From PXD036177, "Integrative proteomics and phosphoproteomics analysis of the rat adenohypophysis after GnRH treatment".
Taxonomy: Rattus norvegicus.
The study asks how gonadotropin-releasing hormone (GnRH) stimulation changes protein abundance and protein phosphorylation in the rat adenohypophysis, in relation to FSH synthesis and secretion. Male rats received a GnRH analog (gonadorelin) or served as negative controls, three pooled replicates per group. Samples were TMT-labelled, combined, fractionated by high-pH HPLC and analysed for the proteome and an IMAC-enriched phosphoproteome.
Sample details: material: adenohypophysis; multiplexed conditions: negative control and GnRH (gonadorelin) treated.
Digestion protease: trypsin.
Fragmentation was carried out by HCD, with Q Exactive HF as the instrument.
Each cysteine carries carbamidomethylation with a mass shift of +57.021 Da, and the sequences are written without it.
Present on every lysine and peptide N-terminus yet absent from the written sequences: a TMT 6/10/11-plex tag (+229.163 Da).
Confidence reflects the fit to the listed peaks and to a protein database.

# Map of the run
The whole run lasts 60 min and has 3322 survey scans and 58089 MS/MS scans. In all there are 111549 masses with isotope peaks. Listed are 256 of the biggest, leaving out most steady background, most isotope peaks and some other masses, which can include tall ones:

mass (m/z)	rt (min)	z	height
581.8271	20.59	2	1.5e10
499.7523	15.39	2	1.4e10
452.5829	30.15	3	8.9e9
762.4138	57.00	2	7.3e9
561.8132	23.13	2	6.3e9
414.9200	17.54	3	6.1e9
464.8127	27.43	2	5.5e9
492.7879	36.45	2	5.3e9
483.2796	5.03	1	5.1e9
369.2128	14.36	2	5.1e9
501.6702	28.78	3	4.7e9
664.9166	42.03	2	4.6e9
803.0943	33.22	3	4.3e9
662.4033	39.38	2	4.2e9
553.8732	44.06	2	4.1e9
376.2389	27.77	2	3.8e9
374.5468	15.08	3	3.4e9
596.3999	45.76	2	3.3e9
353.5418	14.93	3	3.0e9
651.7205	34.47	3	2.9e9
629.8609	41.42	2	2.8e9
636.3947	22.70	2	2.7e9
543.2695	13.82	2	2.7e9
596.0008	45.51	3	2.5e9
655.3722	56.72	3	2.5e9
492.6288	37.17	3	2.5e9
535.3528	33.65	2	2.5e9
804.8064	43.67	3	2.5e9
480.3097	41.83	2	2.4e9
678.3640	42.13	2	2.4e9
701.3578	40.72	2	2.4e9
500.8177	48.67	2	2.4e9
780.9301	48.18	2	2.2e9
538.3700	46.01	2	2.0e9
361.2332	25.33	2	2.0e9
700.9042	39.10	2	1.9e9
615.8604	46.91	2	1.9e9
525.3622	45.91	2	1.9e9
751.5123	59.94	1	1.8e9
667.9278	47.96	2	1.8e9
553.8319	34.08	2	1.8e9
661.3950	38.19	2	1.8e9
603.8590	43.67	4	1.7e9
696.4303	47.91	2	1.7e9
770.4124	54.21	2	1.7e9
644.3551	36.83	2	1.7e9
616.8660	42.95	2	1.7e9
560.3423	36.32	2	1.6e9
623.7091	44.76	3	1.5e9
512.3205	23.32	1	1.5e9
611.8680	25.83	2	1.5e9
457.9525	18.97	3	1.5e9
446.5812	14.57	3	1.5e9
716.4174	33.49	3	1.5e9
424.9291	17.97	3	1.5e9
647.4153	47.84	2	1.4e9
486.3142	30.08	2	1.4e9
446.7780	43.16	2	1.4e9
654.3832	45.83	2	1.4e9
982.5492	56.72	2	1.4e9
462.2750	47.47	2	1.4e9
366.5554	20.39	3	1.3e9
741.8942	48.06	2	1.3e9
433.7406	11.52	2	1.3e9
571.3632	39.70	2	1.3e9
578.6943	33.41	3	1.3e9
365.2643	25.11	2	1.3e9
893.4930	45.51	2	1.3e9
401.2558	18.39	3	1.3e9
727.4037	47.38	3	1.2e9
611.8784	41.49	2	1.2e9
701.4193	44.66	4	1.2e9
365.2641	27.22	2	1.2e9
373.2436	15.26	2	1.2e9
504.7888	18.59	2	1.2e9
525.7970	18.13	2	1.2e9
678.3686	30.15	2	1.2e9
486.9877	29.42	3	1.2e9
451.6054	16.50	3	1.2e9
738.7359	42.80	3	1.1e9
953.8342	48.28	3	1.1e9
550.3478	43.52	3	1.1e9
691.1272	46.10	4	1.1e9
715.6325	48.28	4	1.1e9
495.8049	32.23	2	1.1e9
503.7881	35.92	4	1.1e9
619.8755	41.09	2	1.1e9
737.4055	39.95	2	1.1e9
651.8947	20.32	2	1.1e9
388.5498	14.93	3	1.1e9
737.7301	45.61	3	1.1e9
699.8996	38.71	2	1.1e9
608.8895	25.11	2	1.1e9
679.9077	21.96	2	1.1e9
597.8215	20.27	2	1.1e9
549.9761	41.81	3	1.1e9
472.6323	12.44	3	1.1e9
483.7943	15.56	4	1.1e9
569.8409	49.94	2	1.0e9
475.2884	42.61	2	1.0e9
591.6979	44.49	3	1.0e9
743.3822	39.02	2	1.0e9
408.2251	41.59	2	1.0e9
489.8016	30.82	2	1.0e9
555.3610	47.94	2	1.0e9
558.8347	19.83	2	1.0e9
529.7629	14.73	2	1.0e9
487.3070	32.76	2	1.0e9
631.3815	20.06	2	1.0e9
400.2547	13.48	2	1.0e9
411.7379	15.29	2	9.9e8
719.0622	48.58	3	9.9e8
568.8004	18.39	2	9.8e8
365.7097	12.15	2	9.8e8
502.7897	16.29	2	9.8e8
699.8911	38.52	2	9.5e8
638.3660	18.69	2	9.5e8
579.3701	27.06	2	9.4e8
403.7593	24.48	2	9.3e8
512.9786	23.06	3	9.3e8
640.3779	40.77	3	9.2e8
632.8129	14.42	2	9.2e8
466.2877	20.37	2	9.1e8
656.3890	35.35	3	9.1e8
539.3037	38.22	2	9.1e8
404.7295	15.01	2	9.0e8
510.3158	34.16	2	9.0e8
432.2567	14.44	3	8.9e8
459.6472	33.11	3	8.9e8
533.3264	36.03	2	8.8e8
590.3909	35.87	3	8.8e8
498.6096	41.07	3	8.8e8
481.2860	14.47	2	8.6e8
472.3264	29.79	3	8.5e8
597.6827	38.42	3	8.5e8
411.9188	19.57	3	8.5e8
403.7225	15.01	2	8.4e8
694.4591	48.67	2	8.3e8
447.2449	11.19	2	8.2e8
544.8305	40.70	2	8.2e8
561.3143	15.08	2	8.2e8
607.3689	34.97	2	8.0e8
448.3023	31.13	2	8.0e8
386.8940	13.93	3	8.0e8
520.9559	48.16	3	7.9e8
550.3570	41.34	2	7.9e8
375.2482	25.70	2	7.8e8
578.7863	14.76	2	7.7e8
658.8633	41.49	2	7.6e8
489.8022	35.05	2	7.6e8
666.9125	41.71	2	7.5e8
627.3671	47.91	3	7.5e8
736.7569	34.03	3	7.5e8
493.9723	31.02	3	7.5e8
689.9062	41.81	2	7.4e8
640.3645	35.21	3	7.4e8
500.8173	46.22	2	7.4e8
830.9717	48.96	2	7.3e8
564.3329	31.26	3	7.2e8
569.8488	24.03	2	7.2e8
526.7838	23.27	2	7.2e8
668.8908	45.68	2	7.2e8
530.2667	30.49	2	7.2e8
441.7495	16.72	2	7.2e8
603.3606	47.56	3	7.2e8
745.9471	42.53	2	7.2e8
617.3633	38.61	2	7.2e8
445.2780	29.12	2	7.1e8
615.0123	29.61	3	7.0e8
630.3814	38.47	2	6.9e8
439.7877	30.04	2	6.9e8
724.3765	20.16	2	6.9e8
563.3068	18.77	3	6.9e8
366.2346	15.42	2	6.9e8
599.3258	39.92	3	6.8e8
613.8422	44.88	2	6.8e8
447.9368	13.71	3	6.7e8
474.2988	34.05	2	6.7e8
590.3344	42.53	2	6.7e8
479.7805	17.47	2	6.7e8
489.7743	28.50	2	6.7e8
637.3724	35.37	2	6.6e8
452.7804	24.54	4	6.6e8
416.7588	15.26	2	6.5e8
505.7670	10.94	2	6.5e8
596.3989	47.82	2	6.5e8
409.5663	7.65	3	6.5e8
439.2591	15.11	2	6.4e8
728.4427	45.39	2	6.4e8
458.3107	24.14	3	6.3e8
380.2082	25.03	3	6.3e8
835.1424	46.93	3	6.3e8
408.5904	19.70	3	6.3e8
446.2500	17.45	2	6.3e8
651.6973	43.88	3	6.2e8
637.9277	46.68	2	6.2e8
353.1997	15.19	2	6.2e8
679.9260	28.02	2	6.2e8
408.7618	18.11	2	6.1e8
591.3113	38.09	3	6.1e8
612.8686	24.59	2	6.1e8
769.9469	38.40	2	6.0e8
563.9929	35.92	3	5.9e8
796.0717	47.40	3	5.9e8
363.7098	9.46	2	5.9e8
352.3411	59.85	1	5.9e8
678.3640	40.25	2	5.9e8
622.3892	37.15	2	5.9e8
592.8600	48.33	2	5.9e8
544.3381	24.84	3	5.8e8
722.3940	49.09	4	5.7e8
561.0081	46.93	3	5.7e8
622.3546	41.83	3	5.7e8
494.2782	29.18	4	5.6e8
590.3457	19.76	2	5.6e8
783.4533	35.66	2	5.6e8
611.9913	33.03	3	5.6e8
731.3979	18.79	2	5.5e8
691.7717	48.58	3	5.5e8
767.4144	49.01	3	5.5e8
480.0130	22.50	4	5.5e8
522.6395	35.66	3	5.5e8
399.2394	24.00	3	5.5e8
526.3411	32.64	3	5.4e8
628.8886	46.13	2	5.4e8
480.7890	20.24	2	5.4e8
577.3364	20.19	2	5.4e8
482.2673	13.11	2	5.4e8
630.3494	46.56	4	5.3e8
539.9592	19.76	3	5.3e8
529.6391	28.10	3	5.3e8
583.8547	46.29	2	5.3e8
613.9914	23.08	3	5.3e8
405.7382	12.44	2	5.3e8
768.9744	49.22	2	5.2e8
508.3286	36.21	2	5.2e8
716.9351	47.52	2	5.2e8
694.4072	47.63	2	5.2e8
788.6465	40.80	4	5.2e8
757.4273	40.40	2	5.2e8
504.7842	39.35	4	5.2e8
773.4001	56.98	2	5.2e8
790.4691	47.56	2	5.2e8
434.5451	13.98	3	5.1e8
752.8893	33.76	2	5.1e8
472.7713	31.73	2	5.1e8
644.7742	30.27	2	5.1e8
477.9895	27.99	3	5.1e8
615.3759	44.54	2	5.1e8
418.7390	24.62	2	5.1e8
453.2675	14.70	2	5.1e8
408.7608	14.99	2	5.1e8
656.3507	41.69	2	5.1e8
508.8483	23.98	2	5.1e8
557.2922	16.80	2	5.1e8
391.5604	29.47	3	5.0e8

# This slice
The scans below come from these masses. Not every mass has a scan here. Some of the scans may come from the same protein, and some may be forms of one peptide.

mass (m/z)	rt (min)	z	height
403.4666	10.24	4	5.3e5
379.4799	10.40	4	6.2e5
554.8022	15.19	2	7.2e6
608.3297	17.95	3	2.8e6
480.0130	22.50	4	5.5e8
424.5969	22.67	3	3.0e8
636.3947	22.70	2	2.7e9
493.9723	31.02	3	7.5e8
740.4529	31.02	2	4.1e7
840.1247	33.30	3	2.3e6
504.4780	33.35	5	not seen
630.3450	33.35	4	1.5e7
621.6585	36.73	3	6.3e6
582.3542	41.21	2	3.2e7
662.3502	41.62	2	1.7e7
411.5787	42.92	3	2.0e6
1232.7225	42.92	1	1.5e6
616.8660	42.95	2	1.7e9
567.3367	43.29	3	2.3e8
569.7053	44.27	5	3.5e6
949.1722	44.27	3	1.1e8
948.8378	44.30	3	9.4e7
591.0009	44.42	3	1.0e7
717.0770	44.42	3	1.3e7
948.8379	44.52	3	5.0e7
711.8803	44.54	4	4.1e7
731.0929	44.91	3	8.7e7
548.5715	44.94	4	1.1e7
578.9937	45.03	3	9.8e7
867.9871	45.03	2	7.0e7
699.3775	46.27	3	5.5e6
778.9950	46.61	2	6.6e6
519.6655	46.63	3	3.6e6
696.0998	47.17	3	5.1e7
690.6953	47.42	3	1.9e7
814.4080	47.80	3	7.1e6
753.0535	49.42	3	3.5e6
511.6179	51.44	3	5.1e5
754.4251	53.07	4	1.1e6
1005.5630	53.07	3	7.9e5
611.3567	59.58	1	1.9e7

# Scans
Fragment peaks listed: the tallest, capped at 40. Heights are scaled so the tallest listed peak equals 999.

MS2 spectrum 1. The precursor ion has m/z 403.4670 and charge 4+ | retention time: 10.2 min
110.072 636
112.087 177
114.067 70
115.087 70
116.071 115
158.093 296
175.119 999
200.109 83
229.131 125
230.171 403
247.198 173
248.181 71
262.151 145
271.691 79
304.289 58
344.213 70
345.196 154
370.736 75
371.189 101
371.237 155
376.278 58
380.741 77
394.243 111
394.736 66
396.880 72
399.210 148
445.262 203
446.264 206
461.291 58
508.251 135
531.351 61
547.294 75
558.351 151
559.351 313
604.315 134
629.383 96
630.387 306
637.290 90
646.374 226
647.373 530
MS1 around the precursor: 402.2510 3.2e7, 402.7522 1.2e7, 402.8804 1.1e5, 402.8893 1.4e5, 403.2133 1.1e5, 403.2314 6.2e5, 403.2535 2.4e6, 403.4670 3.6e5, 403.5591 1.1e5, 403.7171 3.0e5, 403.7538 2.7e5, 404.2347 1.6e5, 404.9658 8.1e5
First choice: TTDGHLTGTVHSR (0.99)
Protein: N-acyl-aromatic-L-amino acid amidohydrolase (carboxylate-forming) (Acy3, Q5M876)
Peak identities: 110.072: immonium H, 112.087: immonium R-NH3, 158.093: y1-NH3, 175.119: y1, 200.109: y3++, 230.171: intact tag, 262.151: y2, 371.189: b5++, 399.210: y3, 547.294: b3, 604.315: b4

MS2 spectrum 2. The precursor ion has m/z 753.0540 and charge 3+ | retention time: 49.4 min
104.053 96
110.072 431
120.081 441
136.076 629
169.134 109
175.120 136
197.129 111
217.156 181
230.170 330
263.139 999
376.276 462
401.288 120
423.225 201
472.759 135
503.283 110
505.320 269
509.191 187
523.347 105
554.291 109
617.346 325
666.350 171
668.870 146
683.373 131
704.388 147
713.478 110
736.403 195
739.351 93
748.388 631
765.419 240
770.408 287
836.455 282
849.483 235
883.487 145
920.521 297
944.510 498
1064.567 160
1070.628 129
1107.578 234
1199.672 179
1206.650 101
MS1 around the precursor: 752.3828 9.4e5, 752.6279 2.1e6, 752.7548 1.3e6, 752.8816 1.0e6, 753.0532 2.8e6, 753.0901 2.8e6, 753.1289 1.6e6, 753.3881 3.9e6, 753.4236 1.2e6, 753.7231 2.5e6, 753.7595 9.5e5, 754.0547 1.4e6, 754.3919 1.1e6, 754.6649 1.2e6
First choice: TGTQMPVYVTGITSNQSPF (0.90)
Protein: Nuclear pore membrane glycoprotein 210 (Nup210, P11654)
Peak identities: 104.053: immonium M, 120.081: immonium F, 136.076: immonium Y, 230.170: intact tag, 263.139: y2, 617.346: b4, 748.388: b5, 944.510: b7, 1107.578: b8, 1206.650: b9

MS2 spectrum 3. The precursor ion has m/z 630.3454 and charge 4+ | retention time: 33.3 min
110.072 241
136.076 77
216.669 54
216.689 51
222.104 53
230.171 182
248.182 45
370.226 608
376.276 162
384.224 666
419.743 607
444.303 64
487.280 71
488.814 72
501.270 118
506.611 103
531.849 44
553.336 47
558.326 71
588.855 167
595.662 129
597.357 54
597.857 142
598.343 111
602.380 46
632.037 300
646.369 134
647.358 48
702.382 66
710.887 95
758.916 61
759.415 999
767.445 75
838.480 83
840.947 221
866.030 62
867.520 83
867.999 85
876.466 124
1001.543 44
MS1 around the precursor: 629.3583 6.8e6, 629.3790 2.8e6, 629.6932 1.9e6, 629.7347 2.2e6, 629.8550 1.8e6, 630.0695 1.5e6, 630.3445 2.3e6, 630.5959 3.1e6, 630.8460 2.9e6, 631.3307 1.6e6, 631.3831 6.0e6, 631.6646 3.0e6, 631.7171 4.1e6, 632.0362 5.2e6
First choice: LTWHAYPEDAENKEK (0.99)
Protein: Cbx5 protein (Cbx5, B2RYU7)
Peak identities: 110.072: immonium H, 136.076: immonium Y, 230.171: intact tag, 376.276: y1, 384.224: b4++, 419.743: b5++, 444.303: b2, 488.814: y4++, 501.270: b6++, 506.611: y9+++, 553.336: y5++, 588.855: y6++, 646.369: y7++, 702.382: y8-NH3++, 710.887: y8++, 759.415: y9++, 767.445: b4, 838.480: b5, 840.947: y10++, 876.466: y11++, 1001.543: b6

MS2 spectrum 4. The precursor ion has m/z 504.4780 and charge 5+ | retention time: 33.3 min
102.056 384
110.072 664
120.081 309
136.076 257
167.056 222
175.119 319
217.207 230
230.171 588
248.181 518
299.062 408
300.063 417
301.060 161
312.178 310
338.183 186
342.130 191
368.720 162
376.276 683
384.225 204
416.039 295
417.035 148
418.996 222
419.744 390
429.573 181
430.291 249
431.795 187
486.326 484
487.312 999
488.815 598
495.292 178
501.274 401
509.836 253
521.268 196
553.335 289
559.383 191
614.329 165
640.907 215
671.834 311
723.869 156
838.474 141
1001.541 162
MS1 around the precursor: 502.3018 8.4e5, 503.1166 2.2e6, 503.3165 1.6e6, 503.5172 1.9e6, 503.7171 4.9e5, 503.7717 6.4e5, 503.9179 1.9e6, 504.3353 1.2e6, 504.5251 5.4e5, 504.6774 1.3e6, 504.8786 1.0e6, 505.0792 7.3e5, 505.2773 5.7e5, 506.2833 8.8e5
Same neutral mass as scan 3, in a different charge state and at about the same time. Shared peaks include scan 3's b4++, b5, b5++, b6, b6++, y1, y4++ and y5++.
First choice: LTWHAYPEDAENKEK (0.99)
Protein: Cbx5 protein (Cbx5, B2RYU7)
Peak identities: 102.056: immonium E, 110.072: immonium H, 136.076: immonium Y, 230.171: intact tag, 342.130: internal-PED, 376.276: y1, 384.225: b4++, 419.744: b5++, 431.795: y3++, 487.312: y2-H2O, 488.815: y4++, 501.274: b6++, 553.335: y5++, 614.329: b8++, 671.834: b9++, 838.474: b5, 1001.541: b6

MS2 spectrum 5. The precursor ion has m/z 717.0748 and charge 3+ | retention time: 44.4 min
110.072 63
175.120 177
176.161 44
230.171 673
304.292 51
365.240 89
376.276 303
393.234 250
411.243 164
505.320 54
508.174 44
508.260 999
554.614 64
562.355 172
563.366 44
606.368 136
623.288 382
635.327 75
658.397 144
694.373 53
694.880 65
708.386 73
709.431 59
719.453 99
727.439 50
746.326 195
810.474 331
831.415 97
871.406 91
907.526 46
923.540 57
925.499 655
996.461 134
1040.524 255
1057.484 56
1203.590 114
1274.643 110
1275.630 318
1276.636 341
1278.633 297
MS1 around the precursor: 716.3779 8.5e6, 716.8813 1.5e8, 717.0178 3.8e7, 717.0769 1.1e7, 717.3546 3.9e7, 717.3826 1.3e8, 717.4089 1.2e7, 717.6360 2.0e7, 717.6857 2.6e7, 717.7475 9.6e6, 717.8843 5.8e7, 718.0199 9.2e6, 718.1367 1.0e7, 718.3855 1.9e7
First choice: not identified

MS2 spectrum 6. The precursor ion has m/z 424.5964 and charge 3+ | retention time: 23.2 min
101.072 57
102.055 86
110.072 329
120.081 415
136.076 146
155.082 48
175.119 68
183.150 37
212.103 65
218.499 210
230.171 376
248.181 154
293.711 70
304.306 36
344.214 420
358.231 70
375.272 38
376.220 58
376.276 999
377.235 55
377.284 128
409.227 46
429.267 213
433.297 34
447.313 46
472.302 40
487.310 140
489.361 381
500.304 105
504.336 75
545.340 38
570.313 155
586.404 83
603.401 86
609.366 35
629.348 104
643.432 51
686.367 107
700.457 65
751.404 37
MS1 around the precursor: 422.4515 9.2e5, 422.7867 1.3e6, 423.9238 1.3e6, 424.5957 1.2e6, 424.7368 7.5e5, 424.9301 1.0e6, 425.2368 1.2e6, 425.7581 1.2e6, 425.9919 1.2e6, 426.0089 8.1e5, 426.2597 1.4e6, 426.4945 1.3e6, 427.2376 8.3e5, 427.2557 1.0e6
First choice: QAAEGPLK (0.99)
Protein: Glyceraldehyde-3-phosphate dehydrogenase (Gapdh, P04797)
Peak identities: 101.072: immonium Q, 102.055: immonium E, 230.171: intact tag, 293.711: y3++, 358.231: b1, 376.276: y1, 429.267: b2, 489.361: y2, 500.304: b3, 629.348: b4, 643.432: y4, 686.367: b5

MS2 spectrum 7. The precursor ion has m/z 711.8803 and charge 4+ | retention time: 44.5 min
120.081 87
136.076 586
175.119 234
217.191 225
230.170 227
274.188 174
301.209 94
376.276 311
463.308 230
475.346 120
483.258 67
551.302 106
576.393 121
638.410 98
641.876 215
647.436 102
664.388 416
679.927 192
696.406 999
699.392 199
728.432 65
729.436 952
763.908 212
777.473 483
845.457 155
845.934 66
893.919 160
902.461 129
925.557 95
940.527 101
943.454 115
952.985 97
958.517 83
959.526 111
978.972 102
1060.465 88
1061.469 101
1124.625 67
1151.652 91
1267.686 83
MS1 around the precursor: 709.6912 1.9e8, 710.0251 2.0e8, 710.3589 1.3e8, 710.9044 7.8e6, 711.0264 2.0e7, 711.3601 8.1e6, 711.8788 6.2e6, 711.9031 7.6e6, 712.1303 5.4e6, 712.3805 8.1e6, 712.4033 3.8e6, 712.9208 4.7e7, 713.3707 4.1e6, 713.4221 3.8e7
First choice: YGTLIYTNYEN(deam)GKDDYVK (0.98)
Protein: Glutathione S-transferase P (Gstp1, P04906)
Peak identities: 136.076: immonium Y, 230.170: intact tag, 376.276: y1, 475.346: y2, 551.302: b3, 638.410: y3, 641.876: y7++, 664.388: b4, 699.392: y8++, 763.908: y9++, 777.473: b5, 845.457: y10++, 902.461: y11++, 940.527: b6, 952.985: y12++

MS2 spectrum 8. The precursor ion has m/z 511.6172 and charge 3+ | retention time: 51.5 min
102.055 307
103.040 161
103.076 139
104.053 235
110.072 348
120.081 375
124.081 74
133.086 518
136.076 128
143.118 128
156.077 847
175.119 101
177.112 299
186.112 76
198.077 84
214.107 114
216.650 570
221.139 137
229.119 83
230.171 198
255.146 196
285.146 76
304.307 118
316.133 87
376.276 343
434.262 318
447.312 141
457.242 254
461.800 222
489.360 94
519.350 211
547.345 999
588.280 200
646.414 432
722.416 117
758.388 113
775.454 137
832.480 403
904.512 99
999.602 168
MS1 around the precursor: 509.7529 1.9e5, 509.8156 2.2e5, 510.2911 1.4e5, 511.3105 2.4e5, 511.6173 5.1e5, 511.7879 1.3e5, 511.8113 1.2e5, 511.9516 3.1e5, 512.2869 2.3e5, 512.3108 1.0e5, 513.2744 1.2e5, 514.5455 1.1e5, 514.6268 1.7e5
First choice: FGIVEGLMTTVH (0.99)
Protein: Glyceraldehyde-3-phosphate dehydrogenase (Gapdh, P04797) (or a close relative)
Peak identities: 102.055: immonium E, 104.053: immonium M, 110.072: immonium H, 120.081: immonium F, 156.077: y1, 229.119: internal-VE, 230.171: intact tag, 255.146: y2, 434.262: b2, 457.242: y4, 519.350: a3, 547.345: b3, 588.280: y5, 646.414: b4, 758.388: y7, 775.454: b5, 832.480: b6

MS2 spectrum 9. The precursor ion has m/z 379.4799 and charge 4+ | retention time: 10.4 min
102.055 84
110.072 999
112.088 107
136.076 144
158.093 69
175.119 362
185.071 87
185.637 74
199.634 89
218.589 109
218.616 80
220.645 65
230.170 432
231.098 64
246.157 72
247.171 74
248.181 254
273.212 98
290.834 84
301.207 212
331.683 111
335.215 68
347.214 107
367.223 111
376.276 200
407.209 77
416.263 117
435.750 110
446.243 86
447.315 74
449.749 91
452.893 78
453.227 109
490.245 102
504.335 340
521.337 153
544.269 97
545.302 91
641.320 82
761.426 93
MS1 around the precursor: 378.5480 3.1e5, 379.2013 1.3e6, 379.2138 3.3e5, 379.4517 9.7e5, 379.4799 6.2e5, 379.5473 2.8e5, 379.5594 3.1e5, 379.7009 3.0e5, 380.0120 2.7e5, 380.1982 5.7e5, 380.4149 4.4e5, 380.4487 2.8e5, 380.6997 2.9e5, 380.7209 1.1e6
First choice: THGHVHLGAK (0.99)
Protein: Nuclear pore membrane glycoprotein 210 (Nup210, P11654)
Peak identities: 110.072: immonium H, 230.170: intact tag, 331.683: b4++, 376.276: y1, 447.315: y2, 449.749: b6++, 504.335: y3, 761.426: b5

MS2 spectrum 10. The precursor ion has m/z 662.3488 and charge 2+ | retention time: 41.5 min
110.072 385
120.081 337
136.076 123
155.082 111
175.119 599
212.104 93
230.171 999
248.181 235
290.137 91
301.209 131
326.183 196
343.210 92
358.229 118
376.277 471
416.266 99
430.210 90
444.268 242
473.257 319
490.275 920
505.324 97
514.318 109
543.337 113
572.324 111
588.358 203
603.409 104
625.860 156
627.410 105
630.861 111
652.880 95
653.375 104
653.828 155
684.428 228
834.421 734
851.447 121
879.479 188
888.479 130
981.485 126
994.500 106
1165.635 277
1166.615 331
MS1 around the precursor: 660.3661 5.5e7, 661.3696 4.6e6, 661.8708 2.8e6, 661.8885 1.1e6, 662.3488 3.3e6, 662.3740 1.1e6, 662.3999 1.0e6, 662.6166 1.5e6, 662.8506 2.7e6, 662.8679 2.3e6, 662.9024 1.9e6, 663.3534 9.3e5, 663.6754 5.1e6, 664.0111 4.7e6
First choice: QDVFDFPAR (0.99)
Protein: Nuclear pore membrane glycoprotein 210 (Nup210, P11654)
Peak identities: 120.081: immonium F, 175.119: y1, 230.171: intact tag, 326.183: y3-NH3, 343.210: y3, 358.229: b1, 473.257: b2, 490.275: y4, 572.324: b3, 834.421: b5, 851.447: y7, 981.485: b6

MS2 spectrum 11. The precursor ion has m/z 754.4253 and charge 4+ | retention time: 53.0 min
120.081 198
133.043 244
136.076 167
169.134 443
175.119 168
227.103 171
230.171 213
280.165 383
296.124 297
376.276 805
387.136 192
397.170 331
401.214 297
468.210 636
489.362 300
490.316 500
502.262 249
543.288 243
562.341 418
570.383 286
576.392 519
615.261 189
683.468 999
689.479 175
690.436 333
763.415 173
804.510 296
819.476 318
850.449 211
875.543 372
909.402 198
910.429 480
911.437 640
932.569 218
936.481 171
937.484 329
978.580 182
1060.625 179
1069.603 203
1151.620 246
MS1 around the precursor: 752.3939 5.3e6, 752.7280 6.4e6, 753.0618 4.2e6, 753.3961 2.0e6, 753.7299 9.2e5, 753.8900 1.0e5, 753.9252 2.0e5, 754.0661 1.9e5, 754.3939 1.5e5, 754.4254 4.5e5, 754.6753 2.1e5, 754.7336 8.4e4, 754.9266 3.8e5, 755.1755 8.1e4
First choice: VQILPECVLPSTMSAVQLESLNK (0.90)
Protein: Protein cereblon (Crbn, Q56AP7)
Peak identities: 133.043: immonium C(cam), 230.171: intact tag, 376.276: y1, 387.136: internal-PEC, 490.316: y2, 570.383: b3, 683.468: b4, 690.436: y4, 819.476: y5, 932.569: y6, 1060.625: y7, 1069.603: b7, 1151.620: b8-NH3

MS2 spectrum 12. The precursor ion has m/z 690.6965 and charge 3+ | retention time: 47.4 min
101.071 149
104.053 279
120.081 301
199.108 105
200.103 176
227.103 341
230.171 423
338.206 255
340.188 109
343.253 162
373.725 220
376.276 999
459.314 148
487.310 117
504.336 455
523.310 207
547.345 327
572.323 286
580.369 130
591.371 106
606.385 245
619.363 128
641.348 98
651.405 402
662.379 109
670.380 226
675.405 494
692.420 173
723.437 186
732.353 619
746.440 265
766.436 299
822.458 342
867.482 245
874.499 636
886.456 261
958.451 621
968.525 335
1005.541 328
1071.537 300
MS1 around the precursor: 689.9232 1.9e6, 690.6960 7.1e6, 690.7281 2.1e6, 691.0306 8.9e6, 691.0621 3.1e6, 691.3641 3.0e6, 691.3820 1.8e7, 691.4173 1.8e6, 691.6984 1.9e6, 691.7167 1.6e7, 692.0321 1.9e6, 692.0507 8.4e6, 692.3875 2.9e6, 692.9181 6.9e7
First choice: NLDCPELISEFM(ox)K (0.98)
Protein: Cbx5 protein (Cbx5, B2RYU7)
Peak identities: 104.053: immonium M, 120.081: immonium F, 230.171: intact tag, 340.188: internal-PEL, 376.276: y1, 459.314: y2-CH4SO, 523.310: y2, 572.323: b3, 606.385: y3-CH4SO, 670.380: y3, 732.353: b4, 822.458: y5-CH4SO, 886.456: y5, 958.451: b6, 1071.537: b7
Apparently also in the isolation window: FGIQAQMVTTDFQK (3+, m/z 691.38): 504.336: y2, 547.345: b3, 651.405: y3, 675.405: b4, 746.440: b5, 867.482: y5, 874.499: b6, 968.525: y6, 1005.541: b7

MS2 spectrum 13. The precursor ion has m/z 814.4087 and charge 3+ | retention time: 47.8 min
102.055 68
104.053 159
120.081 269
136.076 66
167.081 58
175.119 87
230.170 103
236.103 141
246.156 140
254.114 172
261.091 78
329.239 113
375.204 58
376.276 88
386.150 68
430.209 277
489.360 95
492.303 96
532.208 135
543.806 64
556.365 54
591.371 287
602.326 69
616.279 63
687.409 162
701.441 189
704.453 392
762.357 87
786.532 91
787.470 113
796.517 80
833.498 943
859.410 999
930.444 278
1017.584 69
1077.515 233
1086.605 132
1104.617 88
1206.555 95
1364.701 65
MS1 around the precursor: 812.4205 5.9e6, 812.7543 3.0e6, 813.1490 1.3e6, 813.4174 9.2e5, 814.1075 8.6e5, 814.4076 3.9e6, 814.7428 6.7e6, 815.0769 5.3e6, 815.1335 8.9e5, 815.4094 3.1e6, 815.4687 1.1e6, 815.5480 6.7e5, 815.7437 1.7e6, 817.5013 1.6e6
First choice: VYVIEPSSMEFAPCQVEAR (0.99)
Protein: Nuclear pore membrane glycoprotein 210 (Nup210, P11654)
Peak identities: 102.055: immonium E, 104.053: immonium M, 120.081: immonium F, 136.076: immonium Y, 175.119: y1, 230.170: intact tag, 246.156: y2, 261.091: internal-ME, 329.239: b1, 386.150: internal-PCQ, 430.209: y7++, 492.303: b2, 532.208: internal-PSSME, 591.371: b3, 602.326: y5, 704.453: b4, 762.357: y6, 833.498: b5, 859.410: y7, 930.444: y8, 1017.584: b7, 1077.515: y9, 1086.605: b8-H2O, 1104.617: b8, 1206.555: y10, 1364.701: b10

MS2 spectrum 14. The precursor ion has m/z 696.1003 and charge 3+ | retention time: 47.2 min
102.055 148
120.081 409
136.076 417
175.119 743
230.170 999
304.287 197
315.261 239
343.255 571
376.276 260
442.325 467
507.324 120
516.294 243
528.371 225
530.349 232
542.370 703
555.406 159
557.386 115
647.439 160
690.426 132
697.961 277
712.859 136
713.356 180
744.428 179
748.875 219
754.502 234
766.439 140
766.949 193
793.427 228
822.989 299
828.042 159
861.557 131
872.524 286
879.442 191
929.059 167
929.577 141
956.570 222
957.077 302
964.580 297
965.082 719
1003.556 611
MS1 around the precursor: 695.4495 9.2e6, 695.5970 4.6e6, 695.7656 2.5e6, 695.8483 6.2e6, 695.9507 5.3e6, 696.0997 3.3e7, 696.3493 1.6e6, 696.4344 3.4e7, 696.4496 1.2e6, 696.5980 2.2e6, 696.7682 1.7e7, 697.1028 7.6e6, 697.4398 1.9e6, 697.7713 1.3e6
First choice: LVINGKPITIFQER (0.99)
Protein: Glyceraldehyde-3-phosphate dehydrogenase (Gapdh, P04797)
Peak identities: 102.055: immonium E, 120.081: immonium F, 175.119: y1, 230.170: intact tag, 315.261: a1, 343.255: b1, 442.325: b2, 542.370: b6++, 555.406: b3, 647.439: b8++, 690.426: p-NH3+++, 697.961: b9++, 754.502: b10++, 766.439: y11++, 793.427: y6, 822.989: y12++, 828.042: b11++, 872.524: y13++, 1003.556: y8

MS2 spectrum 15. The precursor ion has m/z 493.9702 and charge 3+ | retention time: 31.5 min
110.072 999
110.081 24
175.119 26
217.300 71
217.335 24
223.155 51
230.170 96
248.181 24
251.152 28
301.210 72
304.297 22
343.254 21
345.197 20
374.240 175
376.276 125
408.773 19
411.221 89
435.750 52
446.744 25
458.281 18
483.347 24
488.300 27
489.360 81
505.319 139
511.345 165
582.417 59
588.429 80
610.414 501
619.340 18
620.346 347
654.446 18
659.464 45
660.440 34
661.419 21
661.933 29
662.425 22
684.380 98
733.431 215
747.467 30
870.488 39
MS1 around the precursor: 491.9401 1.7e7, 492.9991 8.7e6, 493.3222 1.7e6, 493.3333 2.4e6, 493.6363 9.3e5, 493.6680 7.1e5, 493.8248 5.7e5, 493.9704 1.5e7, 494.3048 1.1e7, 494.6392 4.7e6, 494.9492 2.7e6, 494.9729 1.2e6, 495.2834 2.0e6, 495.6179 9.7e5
First choice: APIVHIDEK (0.99)
Protein: Nuclear pore membrane glycoprotein 210 (Nup210, P11654)
Peak identities: 110.072: immonium H, 223.155: internal-HI-CO, 230.170: intact tag, 251.152: internal-HI, 301.210: b1, 374.240: b5++, 376.276: y1, 435.750: y5++, 483.347: a3, 488.300: b7++, 505.319: y2, 511.345: b3, 582.417: a4, 610.414: b4, 620.346: y3, 733.431: y4, 747.467: b5, 870.488: y5

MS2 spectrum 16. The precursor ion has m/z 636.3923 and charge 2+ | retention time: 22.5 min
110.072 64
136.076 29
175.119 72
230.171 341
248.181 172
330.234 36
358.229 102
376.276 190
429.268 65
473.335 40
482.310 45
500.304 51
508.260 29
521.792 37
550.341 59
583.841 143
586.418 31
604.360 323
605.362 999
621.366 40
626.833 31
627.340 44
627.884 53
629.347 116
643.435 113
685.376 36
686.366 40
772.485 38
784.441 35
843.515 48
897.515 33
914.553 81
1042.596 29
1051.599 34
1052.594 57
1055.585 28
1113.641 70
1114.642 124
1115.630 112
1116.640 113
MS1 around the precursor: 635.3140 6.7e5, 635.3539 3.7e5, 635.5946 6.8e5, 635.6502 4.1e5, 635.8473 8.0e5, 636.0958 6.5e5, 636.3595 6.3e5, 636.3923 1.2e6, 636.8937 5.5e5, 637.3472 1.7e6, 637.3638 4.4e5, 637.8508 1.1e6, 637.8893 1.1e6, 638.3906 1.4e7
The same neutral mass as scan 6, at another charge. Recurring here: that scan's b1, b2, b3, b4, b5, y1 and y4.
First choice: QAAEGPLK (0.99)
Protein: Glyceraldehyde-3-phosphate dehydrogenase (Gapdh, P04797)
Peak identities: 230.171: intact tag, 330.234: a1, 358.229: b1, 376.276: y1, 429.268: b2, 500.304: b3, 586.418: y3, 627.884: p-NH3++, 629.347: b4, 643.435: y4, 686.366: b5, 772.485: y5, 843.515: y6, 914.553: y7

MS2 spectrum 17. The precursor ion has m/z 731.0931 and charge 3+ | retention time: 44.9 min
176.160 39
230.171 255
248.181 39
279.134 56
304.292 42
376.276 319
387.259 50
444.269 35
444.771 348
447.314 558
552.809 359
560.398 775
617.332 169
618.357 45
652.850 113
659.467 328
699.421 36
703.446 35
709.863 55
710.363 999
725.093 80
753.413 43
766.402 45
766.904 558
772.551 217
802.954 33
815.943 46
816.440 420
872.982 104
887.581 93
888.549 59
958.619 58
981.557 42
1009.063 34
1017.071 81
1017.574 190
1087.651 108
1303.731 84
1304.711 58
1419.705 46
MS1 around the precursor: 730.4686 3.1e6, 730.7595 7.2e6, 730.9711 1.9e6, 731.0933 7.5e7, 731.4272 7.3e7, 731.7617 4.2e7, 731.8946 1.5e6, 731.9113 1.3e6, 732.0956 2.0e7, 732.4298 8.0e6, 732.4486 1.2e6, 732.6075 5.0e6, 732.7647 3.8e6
First choice: WKDTDEADLVLAK (0.99)
Protein: Cbx5 protein (Cbx5, B2RYU7)
Peak identities: 230.171: intact tag, 376.276: y1, 387.259: b2++, 444.771: b3++, 447.314: y2, 552.809: b5++, 560.398: y3, 617.332: b6++, 652.850: b7++, 659.467: y4, 710.363: b8++, 725.093: p-H2O+++, 766.904: b9++, 772.551: y5, 816.440: b10++, 872.982: b11++, 887.581: y6, 958.619: y7, 1087.651: y8, 1303.731: y10

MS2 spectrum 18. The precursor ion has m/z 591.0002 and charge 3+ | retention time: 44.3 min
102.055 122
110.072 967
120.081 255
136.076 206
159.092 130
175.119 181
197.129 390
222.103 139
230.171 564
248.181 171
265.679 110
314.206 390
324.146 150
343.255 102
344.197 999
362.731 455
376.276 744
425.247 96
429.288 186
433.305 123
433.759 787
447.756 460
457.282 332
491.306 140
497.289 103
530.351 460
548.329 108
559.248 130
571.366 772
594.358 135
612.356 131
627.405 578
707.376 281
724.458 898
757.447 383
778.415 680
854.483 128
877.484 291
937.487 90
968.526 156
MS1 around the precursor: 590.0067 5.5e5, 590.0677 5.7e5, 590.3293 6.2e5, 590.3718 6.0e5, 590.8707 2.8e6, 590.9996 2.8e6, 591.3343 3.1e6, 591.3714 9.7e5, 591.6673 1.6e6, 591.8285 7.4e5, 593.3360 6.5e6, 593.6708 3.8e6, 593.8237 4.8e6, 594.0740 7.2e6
First choice: ILDWHVAN(deam)TDK (0.95)
Protein: Transaldolase (Taldo1, Q9EQS0)
Peak identities: 110.072: immonium H, 159.092: immonium W, 230.171: intact tag, 343.255: b1, 376.276: y1, 447.756: b5++, 491.306: y2, 497.289: b6++, 571.366: b3, 707.376: y4, 757.447: b4, 778.415: y5, 877.484: y6

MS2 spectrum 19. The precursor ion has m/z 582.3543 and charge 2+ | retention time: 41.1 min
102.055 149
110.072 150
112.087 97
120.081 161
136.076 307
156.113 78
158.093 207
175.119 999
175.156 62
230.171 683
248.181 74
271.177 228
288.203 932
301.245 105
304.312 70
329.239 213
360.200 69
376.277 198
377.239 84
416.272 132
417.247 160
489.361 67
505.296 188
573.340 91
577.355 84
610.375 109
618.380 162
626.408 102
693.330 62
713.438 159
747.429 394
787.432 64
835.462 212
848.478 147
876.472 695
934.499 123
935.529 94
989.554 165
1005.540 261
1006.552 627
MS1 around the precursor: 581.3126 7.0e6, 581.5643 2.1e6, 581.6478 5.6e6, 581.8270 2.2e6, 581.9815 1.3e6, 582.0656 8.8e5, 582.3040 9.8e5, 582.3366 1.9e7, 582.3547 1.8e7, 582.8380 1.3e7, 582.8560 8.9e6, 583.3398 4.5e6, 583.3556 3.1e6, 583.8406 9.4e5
First choice: VSPISYLR (0.99)
Protein: Nuclear pore membrane glycoprotein 210 (Nup210, P11654)
Peak identities: 112.087: immonium R-NH3, 136.076: immonium Y, 158.093: y1-NH3, 175.119: y1, 230.171: intact tag, 271.177: y2-NH3, 288.203: y2, 301.245: a1, 329.239: b1, 416.272: b2, 626.408: b4, 713.438: b5, 835.462: y7

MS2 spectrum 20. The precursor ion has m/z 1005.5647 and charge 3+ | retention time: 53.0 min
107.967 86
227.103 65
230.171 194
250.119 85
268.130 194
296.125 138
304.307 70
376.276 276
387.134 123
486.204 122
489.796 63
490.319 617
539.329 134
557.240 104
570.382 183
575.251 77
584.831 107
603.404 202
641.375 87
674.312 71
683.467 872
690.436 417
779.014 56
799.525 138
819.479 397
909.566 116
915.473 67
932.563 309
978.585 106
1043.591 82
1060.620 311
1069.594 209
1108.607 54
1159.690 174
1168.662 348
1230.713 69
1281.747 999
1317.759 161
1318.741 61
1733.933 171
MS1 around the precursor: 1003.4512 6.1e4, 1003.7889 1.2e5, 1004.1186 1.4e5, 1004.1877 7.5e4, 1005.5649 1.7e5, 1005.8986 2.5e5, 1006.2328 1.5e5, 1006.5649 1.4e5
The same neutral mass as scan 11, at another charge and at about the same time. The peaks in common include scan 11's b4, b7, y1, y2, y4, y5, y6 and y7.
First choice: VQILPECVLPSTMSAVQLESLNK (0.99)
Protein: Protein cereblon (Crbn, Q56AP7)
Peak identities: 227.103: internal-PE, 230.171: intact tag, 376.276: y1, 387.134: internal-PEC, 486.204: internal-PECV, 490.319: y2, 570.382: b3, 575.251: internal-PSTMSA, 603.404: y3, 683.467: b4, 690.436: y4, 819.479: y5, 909.566: b6, 932.563: y6, 1043.591: y7-NH3, 1060.620: y7, 1069.594: b7, 1159.690: y8, 1168.662: b8, 1281.747: b9, 1317.759: y10, 1733.933: y14

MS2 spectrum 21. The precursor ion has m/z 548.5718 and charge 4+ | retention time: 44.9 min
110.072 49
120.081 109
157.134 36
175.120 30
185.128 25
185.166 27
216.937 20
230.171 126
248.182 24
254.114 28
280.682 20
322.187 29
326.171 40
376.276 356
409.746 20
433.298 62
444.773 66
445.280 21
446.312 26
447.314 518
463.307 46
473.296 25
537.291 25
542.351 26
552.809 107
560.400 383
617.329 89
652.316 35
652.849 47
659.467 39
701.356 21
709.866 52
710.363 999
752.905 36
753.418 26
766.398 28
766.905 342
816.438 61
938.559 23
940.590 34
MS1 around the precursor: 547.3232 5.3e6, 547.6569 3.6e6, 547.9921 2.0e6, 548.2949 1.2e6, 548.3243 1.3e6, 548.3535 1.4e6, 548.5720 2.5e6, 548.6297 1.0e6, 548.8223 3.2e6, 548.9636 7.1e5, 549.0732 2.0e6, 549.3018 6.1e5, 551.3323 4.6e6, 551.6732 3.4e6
Same neutral mass as scan 17, in a different charge state and at about the same time. Shared peaks include that scan's b7++, b8++, b9++, b10++, y1, y2, y3 and y4.
First choice: WKDTDEADLVLAK (0.99)
Protein: Cbx5 protein (Cbx5, B2RYU7)
Peak identities: 157.134: internal-LA-CO, 185.128: internal-LA, 230.171: intact tag, 376.276: y1, 444.773: b3++, 447.314: y2, 473.296: internal-KD, 552.809: b5++, 560.400: y3, 617.329: b6++, 652.849: b7++, 659.467: y4, 701.356: b8-H2O++, 710.363: b8++, 766.905: b9++, 816.438: b10++

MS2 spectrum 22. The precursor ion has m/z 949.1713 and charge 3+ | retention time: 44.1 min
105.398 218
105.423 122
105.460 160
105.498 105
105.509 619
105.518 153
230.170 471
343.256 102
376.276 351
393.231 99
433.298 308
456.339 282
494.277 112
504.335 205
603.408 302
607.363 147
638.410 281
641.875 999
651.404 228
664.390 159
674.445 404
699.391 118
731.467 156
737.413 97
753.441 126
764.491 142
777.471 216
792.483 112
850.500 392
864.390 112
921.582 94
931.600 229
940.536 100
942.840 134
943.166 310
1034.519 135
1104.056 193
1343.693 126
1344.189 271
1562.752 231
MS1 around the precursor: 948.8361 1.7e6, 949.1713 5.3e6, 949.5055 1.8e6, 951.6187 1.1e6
First choice: YGTLIYTNYEN(deam)GKDDYVK as its M+1 isotope (0.85)
Protein: Glutathione S-transferase P (Gstp1, P04906)
Peak identities: 230.170: intact tag, 376.276: y1, 393.231: b1, 638.410: y3, 641.875: y7++, 664.390: b4, 699.391: y8++, 753.441: y4, 777.471: b5, 940.536: b6, 942.840: p-H2O+++, 943.166: p-NH3+++, 1034.519: y13++, 1104.056: b15++, 1562.752: b11

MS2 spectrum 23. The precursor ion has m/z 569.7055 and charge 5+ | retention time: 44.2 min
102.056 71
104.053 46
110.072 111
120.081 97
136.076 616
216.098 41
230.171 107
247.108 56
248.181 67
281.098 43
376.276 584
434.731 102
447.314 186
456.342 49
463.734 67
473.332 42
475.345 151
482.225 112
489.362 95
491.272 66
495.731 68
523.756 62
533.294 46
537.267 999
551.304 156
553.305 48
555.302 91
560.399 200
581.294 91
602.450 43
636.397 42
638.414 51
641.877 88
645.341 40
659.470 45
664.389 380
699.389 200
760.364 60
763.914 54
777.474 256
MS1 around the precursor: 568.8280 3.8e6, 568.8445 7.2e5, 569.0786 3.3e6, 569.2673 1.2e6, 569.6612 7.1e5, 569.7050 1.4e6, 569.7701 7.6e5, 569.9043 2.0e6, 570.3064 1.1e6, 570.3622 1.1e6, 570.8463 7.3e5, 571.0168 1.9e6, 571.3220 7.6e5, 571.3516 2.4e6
The same neutral mass as scan 7, in a different charge state and at about the same time. Recurring here: scan 7's b4, b5, y1, y2, y3, y7++, y8++ and y9++.
First choice: YGTLIYTNYEN(deam)GKDDYVK (0.98)
Protein: Glutathione S-transferase P (Gstp1, P04906)
Peak identities: 102.056: immonium E, 136.076: immonium Y, 216.098: internal-TN, 230.171: intact tag, 376.276: y1, 434.731: y5++, 475.345: y2, 533.294: b3-H2O, 551.304: b3, 636.397: a4, 638.414: y3, 641.877: y7++, 645.341: internal-N(deam)GKD, 664.389: b4, 699.389: y8++, 763.914: y9++, 777.474: b5

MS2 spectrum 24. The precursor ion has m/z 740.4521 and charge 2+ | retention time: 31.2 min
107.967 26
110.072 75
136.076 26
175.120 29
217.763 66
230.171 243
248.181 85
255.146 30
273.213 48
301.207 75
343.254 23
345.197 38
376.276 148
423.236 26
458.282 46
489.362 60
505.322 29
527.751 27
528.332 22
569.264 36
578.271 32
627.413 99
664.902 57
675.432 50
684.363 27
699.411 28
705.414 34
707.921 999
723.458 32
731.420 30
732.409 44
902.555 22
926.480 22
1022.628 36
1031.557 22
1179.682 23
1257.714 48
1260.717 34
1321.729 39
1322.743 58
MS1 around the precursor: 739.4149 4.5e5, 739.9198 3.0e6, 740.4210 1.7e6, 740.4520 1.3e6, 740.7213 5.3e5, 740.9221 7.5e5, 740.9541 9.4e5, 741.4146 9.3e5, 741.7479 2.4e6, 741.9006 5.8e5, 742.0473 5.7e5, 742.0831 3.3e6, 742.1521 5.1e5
The same neutral mass as scan 15, in a different charge state and at about the same time. Shared peaks include scan 15's b1, y1 and y2.
First choice: APIVHIDEK (0.60) / DLPEHAVLK (0.10)
Protein: Nuclear pore membrane glycoprotein 210 (Nup210, P11654), if the peptide is right
Peak identities for the first candidate: 110.072: immonium H, 230.171: intact tag, 273.213: a1, 301.207: b1, 376.276: y1, 505.322: y2, 1179.682: y8

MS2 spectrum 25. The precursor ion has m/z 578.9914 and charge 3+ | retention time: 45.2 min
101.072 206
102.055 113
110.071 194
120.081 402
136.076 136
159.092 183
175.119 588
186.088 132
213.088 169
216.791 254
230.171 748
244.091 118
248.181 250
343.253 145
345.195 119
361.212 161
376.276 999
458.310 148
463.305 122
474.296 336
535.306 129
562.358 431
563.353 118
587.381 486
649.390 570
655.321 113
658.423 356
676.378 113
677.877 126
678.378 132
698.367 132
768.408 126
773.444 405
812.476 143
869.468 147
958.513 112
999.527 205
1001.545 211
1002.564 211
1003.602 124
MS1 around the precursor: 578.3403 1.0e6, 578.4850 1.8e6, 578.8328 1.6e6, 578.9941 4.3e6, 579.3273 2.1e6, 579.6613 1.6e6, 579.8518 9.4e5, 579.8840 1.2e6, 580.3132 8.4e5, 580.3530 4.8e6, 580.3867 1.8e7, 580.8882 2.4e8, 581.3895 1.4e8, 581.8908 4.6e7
First choice: MLLADQGQSWK (0.99)
Protein: Glutathione S-transferase P (Gstp1, P04906)
Peak identities: 101.072: immonium Q, 159.092: immonium W, 186.088: internal-QG, 230.171: intact tag, 244.091: internal-DQ, 361.212: b1, 376.276: y1, 474.296: b2, 562.358: y2, 587.381: b3, 649.390: y3, 658.423: b4, 773.444: b5

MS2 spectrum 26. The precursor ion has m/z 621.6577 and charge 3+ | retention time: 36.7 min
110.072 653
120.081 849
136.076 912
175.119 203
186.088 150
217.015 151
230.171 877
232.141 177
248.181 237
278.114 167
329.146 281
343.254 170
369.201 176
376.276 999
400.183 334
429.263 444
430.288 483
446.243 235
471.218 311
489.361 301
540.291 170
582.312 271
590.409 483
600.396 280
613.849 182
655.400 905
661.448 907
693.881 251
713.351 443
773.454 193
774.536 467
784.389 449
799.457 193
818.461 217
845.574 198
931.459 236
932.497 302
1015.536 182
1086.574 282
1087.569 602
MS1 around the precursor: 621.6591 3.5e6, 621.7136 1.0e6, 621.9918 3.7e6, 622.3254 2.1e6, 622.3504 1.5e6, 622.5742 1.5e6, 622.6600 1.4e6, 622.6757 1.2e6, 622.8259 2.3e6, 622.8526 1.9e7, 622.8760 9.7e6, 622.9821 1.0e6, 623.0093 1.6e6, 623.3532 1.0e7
First choice: LSPQYNFAMNVHGR (0.99)
Protein: Nuclear pore membrane glycoprotein 210 (Nup210, P11654)
Peak identities: 110.072: immonium H, 120.081: immonium F, 136.076: immonium Y, 175.119: y1, 230.171: intact tag, 232.141: y2, 278.114: internal-YN, 343.254: b1, 369.201: y3, 430.288: b2, 582.312: y5, 655.400: b4, 713.351: y6, 784.389: y7, 818.461: b5, 931.459: y8, 932.497: b6

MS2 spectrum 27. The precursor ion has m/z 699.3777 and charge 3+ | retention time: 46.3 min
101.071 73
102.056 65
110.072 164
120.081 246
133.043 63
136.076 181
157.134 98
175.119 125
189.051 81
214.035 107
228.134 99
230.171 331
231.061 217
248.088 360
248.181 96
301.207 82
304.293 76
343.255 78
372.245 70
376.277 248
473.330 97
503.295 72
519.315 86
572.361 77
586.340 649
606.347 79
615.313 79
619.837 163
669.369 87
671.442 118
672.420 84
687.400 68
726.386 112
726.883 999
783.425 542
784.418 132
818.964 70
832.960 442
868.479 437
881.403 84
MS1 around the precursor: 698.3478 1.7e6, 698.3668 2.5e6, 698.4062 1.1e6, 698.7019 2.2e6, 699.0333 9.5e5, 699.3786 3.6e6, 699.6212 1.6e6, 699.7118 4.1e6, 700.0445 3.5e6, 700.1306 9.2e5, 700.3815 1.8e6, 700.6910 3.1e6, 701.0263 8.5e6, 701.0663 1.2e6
First choice: AAFSCDKVDIVAIND (0.99)
Protein: Glyceraldehyde-3-phosphate dehydrogenase (Gapdh, P04797)
Peak identities: 120.081: immonium F, 133.043: immonium C(cam), 228.134: internal-IN, 230.171: intact tag, 231.061: y2-NH3, 248.088: y2, 301.207: b1, 372.245: b2, 519.315: b3, 572.361: internal-DKV, 606.347: b4, 619.837: b7++, 669.369: b8++, 726.883: b9++, 783.425: b10++, 832.960: b11++, 868.479: b12++, 881.403: b6

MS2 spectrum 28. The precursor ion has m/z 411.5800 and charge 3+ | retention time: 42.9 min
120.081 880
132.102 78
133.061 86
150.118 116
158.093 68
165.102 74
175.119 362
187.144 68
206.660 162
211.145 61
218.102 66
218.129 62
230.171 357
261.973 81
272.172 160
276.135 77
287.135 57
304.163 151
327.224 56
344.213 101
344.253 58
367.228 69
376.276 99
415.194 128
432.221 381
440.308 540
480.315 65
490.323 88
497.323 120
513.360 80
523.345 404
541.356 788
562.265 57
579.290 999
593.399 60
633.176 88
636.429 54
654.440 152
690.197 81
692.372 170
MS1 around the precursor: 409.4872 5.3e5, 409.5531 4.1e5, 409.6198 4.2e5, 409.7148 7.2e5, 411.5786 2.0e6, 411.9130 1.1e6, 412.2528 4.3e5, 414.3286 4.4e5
First choice: PITIFQER (0.99)
Protein: Glyceraldehyde-3-phosphate dehydrogenase (Gapdh, P04797)
Peak identities: 120.081: immonium F, 158.093: y1-NH3, 175.119: y1, 230.171: intact tag, 276.135: internal-FQ, 287.135: y2-NH3, 304.163: y2, 327.224: b1, 415.194: y3-NH3, 432.221: y3, 440.308: b2, 513.360: a3, 523.345: b3-H2O, 541.356: b3, 562.265: y4-NH3, 579.290: y4, 636.429: b4-H2O, 654.440: b4, 692.372: y5

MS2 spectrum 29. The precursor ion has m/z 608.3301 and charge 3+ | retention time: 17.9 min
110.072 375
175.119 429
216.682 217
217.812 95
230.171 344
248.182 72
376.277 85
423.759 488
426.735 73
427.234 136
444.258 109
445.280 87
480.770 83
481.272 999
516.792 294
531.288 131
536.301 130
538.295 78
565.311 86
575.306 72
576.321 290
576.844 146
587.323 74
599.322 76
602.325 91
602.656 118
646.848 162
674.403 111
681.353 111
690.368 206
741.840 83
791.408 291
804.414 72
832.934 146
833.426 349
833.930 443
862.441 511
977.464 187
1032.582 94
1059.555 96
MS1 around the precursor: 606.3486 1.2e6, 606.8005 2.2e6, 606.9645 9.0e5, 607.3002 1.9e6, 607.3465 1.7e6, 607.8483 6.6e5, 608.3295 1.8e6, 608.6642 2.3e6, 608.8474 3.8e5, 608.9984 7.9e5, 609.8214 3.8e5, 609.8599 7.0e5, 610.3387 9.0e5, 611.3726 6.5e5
First choice: KGSDDAPYSPTAR (0.99)
Protein: Lysine-specific demethylase PHF2 (Phf2, A0A8I5ZVJ1)
Peak identities: 175.119: y1, 230.171: intact tag, 423.759: b4++, 427.234: y4-NH3, 444.258: y4, 481.272: b5++, 516.792: b6++, 531.288: y5, 565.311: b7++, 602.325: p-H2O+++, 602.656: p-NH3+++, 646.848: b8++, 681.353: b9-H2O++, 690.368: b9++, 791.408: y7, 862.441: y8, 977.464: y9, 1032.582: b6

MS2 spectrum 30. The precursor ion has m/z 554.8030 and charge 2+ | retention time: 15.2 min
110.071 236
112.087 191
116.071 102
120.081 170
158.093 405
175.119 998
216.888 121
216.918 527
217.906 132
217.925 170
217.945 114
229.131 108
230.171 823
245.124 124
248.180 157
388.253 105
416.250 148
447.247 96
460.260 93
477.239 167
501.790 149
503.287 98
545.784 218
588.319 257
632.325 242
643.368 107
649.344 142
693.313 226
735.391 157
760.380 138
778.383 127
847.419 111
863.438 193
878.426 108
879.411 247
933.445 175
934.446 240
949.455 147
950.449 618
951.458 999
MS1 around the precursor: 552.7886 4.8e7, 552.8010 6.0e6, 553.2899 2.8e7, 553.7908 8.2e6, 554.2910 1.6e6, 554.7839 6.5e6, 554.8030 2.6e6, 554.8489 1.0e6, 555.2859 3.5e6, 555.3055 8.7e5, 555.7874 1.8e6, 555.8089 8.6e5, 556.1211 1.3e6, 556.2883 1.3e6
First choice: TEQFQAR (0.98)
Protein: ESF1 homolog (Esf1, Q76MT4)
Peak identities: 112.087: immonium R-NH3, 120.081: immonium F, 158.093: y1-NH3, 175.119: y1, 229.131: y2-NH3, 230.171: intact tag, 460.260: b2, 588.319: b3, 632.325: y5-NH3, 649.344: y5, 735.391: b4, 760.380: y6-H2O, 778.383: y6, 863.438: b5

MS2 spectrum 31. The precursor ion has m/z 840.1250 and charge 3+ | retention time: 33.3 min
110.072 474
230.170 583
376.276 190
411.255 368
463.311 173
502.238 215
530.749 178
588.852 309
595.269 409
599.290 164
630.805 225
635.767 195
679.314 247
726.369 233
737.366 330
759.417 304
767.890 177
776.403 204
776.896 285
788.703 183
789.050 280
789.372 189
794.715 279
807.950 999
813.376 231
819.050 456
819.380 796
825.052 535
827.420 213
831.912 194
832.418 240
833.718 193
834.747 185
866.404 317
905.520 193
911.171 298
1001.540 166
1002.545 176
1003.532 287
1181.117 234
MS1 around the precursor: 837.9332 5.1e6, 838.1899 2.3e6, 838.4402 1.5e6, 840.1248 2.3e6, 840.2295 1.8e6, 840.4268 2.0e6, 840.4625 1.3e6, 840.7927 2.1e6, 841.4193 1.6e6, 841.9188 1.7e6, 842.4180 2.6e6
Same neutral mass as scan 3, at another charge and at about the same time. Shared peaks include that scan's b6, y1, y6++ and y9++.
First choice: LTWHAYPEDAENKEK (0.60)
Protein: Cbx5 protein (Cbx5, B2RYU7), if the peptide is right
Peak identities: 110.072: immonium H, 230.170: intact tag, 376.276: y1, 588.852: y6++, 759.417: y9++, 832.418: y10-NH3++, 1001.540: b6, 1002.545: b6 13C

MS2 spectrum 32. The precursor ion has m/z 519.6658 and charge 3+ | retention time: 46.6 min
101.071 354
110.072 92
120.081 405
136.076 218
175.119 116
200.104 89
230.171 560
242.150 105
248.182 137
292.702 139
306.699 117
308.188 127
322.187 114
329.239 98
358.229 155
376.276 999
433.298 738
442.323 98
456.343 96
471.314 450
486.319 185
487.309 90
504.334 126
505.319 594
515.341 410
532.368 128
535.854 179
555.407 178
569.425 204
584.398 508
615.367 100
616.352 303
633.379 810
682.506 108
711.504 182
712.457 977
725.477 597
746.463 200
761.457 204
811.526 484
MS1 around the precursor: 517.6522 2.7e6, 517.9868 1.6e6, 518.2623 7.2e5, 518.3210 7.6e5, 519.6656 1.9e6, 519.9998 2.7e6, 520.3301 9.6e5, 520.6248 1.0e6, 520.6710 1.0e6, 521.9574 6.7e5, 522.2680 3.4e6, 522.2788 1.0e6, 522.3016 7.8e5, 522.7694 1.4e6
First choice: QLLQVIQEK (0.99)
Protein: ESF1 homolog (Esf1, Q76MT4)
Peak identities: 101.071: immonium Q, 230.171: intact tag, 242.150: internal-LQ, 308.188: y3-H2O++, 358.229: b1, 376.276: y1, 471.314: b2, 487.309: y2-H2O, 505.319: y2, 584.398: b3, 615.367: y3-H2O, 616.352: y3-NH3, 633.379: y3, 712.457: b4, 746.463: y4, 811.526: b5

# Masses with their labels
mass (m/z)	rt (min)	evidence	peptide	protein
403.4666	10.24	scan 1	TTDGHLTGTVHSR	Acy3
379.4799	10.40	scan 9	THGHVHLGAK	Nup210
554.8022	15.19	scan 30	TEQFQAR	Esf1
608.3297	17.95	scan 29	KGSDDAPYSPTAR	Phf2
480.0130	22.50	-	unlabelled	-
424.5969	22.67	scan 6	QAAEGPLK	Gapdh
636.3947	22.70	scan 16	QAAEGPLK	Gapdh
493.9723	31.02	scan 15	APIVHIDEK	Nup210
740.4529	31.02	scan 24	APIVHIDEK (uncertain)	Nup210, if the peptide is right
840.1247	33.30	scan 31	LTWHAYPEDAENKEK (uncertain)	Cbx5, if the peptide is right
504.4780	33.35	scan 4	LTWHAYPEDAENKEK	Cbx5
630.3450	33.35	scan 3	LTWHAYPEDAENKEK	Cbx5
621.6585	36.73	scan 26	LSPQYNFAMNVHGR	Nup210
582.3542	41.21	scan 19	VSPISYLR	Nup210
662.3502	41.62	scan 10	QDVFDFPAR	Nup210
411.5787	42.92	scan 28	PITIFQER	Gapdh
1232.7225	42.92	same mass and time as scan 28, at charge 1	PITIFQER	Gapdh
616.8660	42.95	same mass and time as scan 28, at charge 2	PITIFQER	Gapdh
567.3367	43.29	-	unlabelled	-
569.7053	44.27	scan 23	YGTLIYTNYEN(deam)GKDDYVK	Gstp1
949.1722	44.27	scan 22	YGTLIYTNYEN(deam)GKDDYVK as its M+1 isotope	Gstp1
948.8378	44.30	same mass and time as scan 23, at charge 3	YGTLIYTNYEN(deam)GKDDYVK	Gstp1
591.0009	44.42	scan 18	ILDWHVAN(deam)TDK	Taldo1
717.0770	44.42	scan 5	unlabelled	-
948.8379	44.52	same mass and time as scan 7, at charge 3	YGTLIYTNYEN(deam)GKDDYVK	Gstp1
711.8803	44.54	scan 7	YGTLIYTNYEN(deam)GKDDYVK	Gstp1
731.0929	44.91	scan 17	WKDTDEADLVLAK	Cbx5
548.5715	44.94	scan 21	WKDTDEADLVLAK	Cbx5
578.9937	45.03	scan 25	MLLADQGQSWK	Gstp1
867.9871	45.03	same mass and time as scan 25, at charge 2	MLLADQGQSWK	Gstp1
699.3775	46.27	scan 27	AAFSCDKVDIVAIND	Gapdh
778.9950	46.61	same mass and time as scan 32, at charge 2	QLLQVIQEK	Esf1
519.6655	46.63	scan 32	QLLQVIQEK	Esf1
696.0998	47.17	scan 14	LVINGKPITIFQER	Gapdh
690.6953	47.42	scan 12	NLDCPELISEFM(ox)K	Cbx5
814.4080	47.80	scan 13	VYVIEPSSMEFAPCQVEAR	Nup210
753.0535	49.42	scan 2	TGTQMPVYVTGITSNQSPF	Nup210
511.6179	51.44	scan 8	FGIVEGLMTTVH	Gapdh (or a close relative)
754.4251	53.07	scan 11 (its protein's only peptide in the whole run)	VQILPECVLPSTMSAVQLESLNK	Crbn (rests on one peptide)
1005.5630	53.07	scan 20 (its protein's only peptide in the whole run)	VQILPECVLPSTMSAVQLESLNK	Crbn (rests on one peptide)
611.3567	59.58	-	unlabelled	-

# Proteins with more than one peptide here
- Scans 2, 9, 10, 13, 15, 19 and 26: 7 peptides of Nuclear pore membrane glycoprotein 210 (Nup210, P11654). These scans cover residues 530-548, 625-634, 1181-1199, 1233-1246, 1329-1337, 1371-1378 and 1617-1625 of its 1886 residues. Scan 24 may belong here too.
- Scans 3, 4, 12, 17 and 21: 3 peptides of Cbx5 protein (Cbx5, B2RYU7). These scans cover residues 56-68, 142-154 and 172-186 of its 191 residues. Scan 31 may belong here too.
- Scans 6, 8, 14, 16, 27 and 28: 5 peptides of Glyceraldehyde-3-phosphate dehydrogenase (Gapdh, P04797). These scans cover residues 19-33, 65-78, 166-177 and 262-269 of its 333 residues. 1 of the peptides could also come from a close relative.
- Scans 7, 22, 23 and 25: 2 peptides of Glutathione S-transferase P (Gstp1, P04906). These scans cover residues 20-30 and 104-121 of its 210 residues.
- Scans 30 and 32: 2 peptides of ESF1 homolog (Esf1, Q76MT4). These scans cover residues 575-583 and 830-836 of its 842 residues.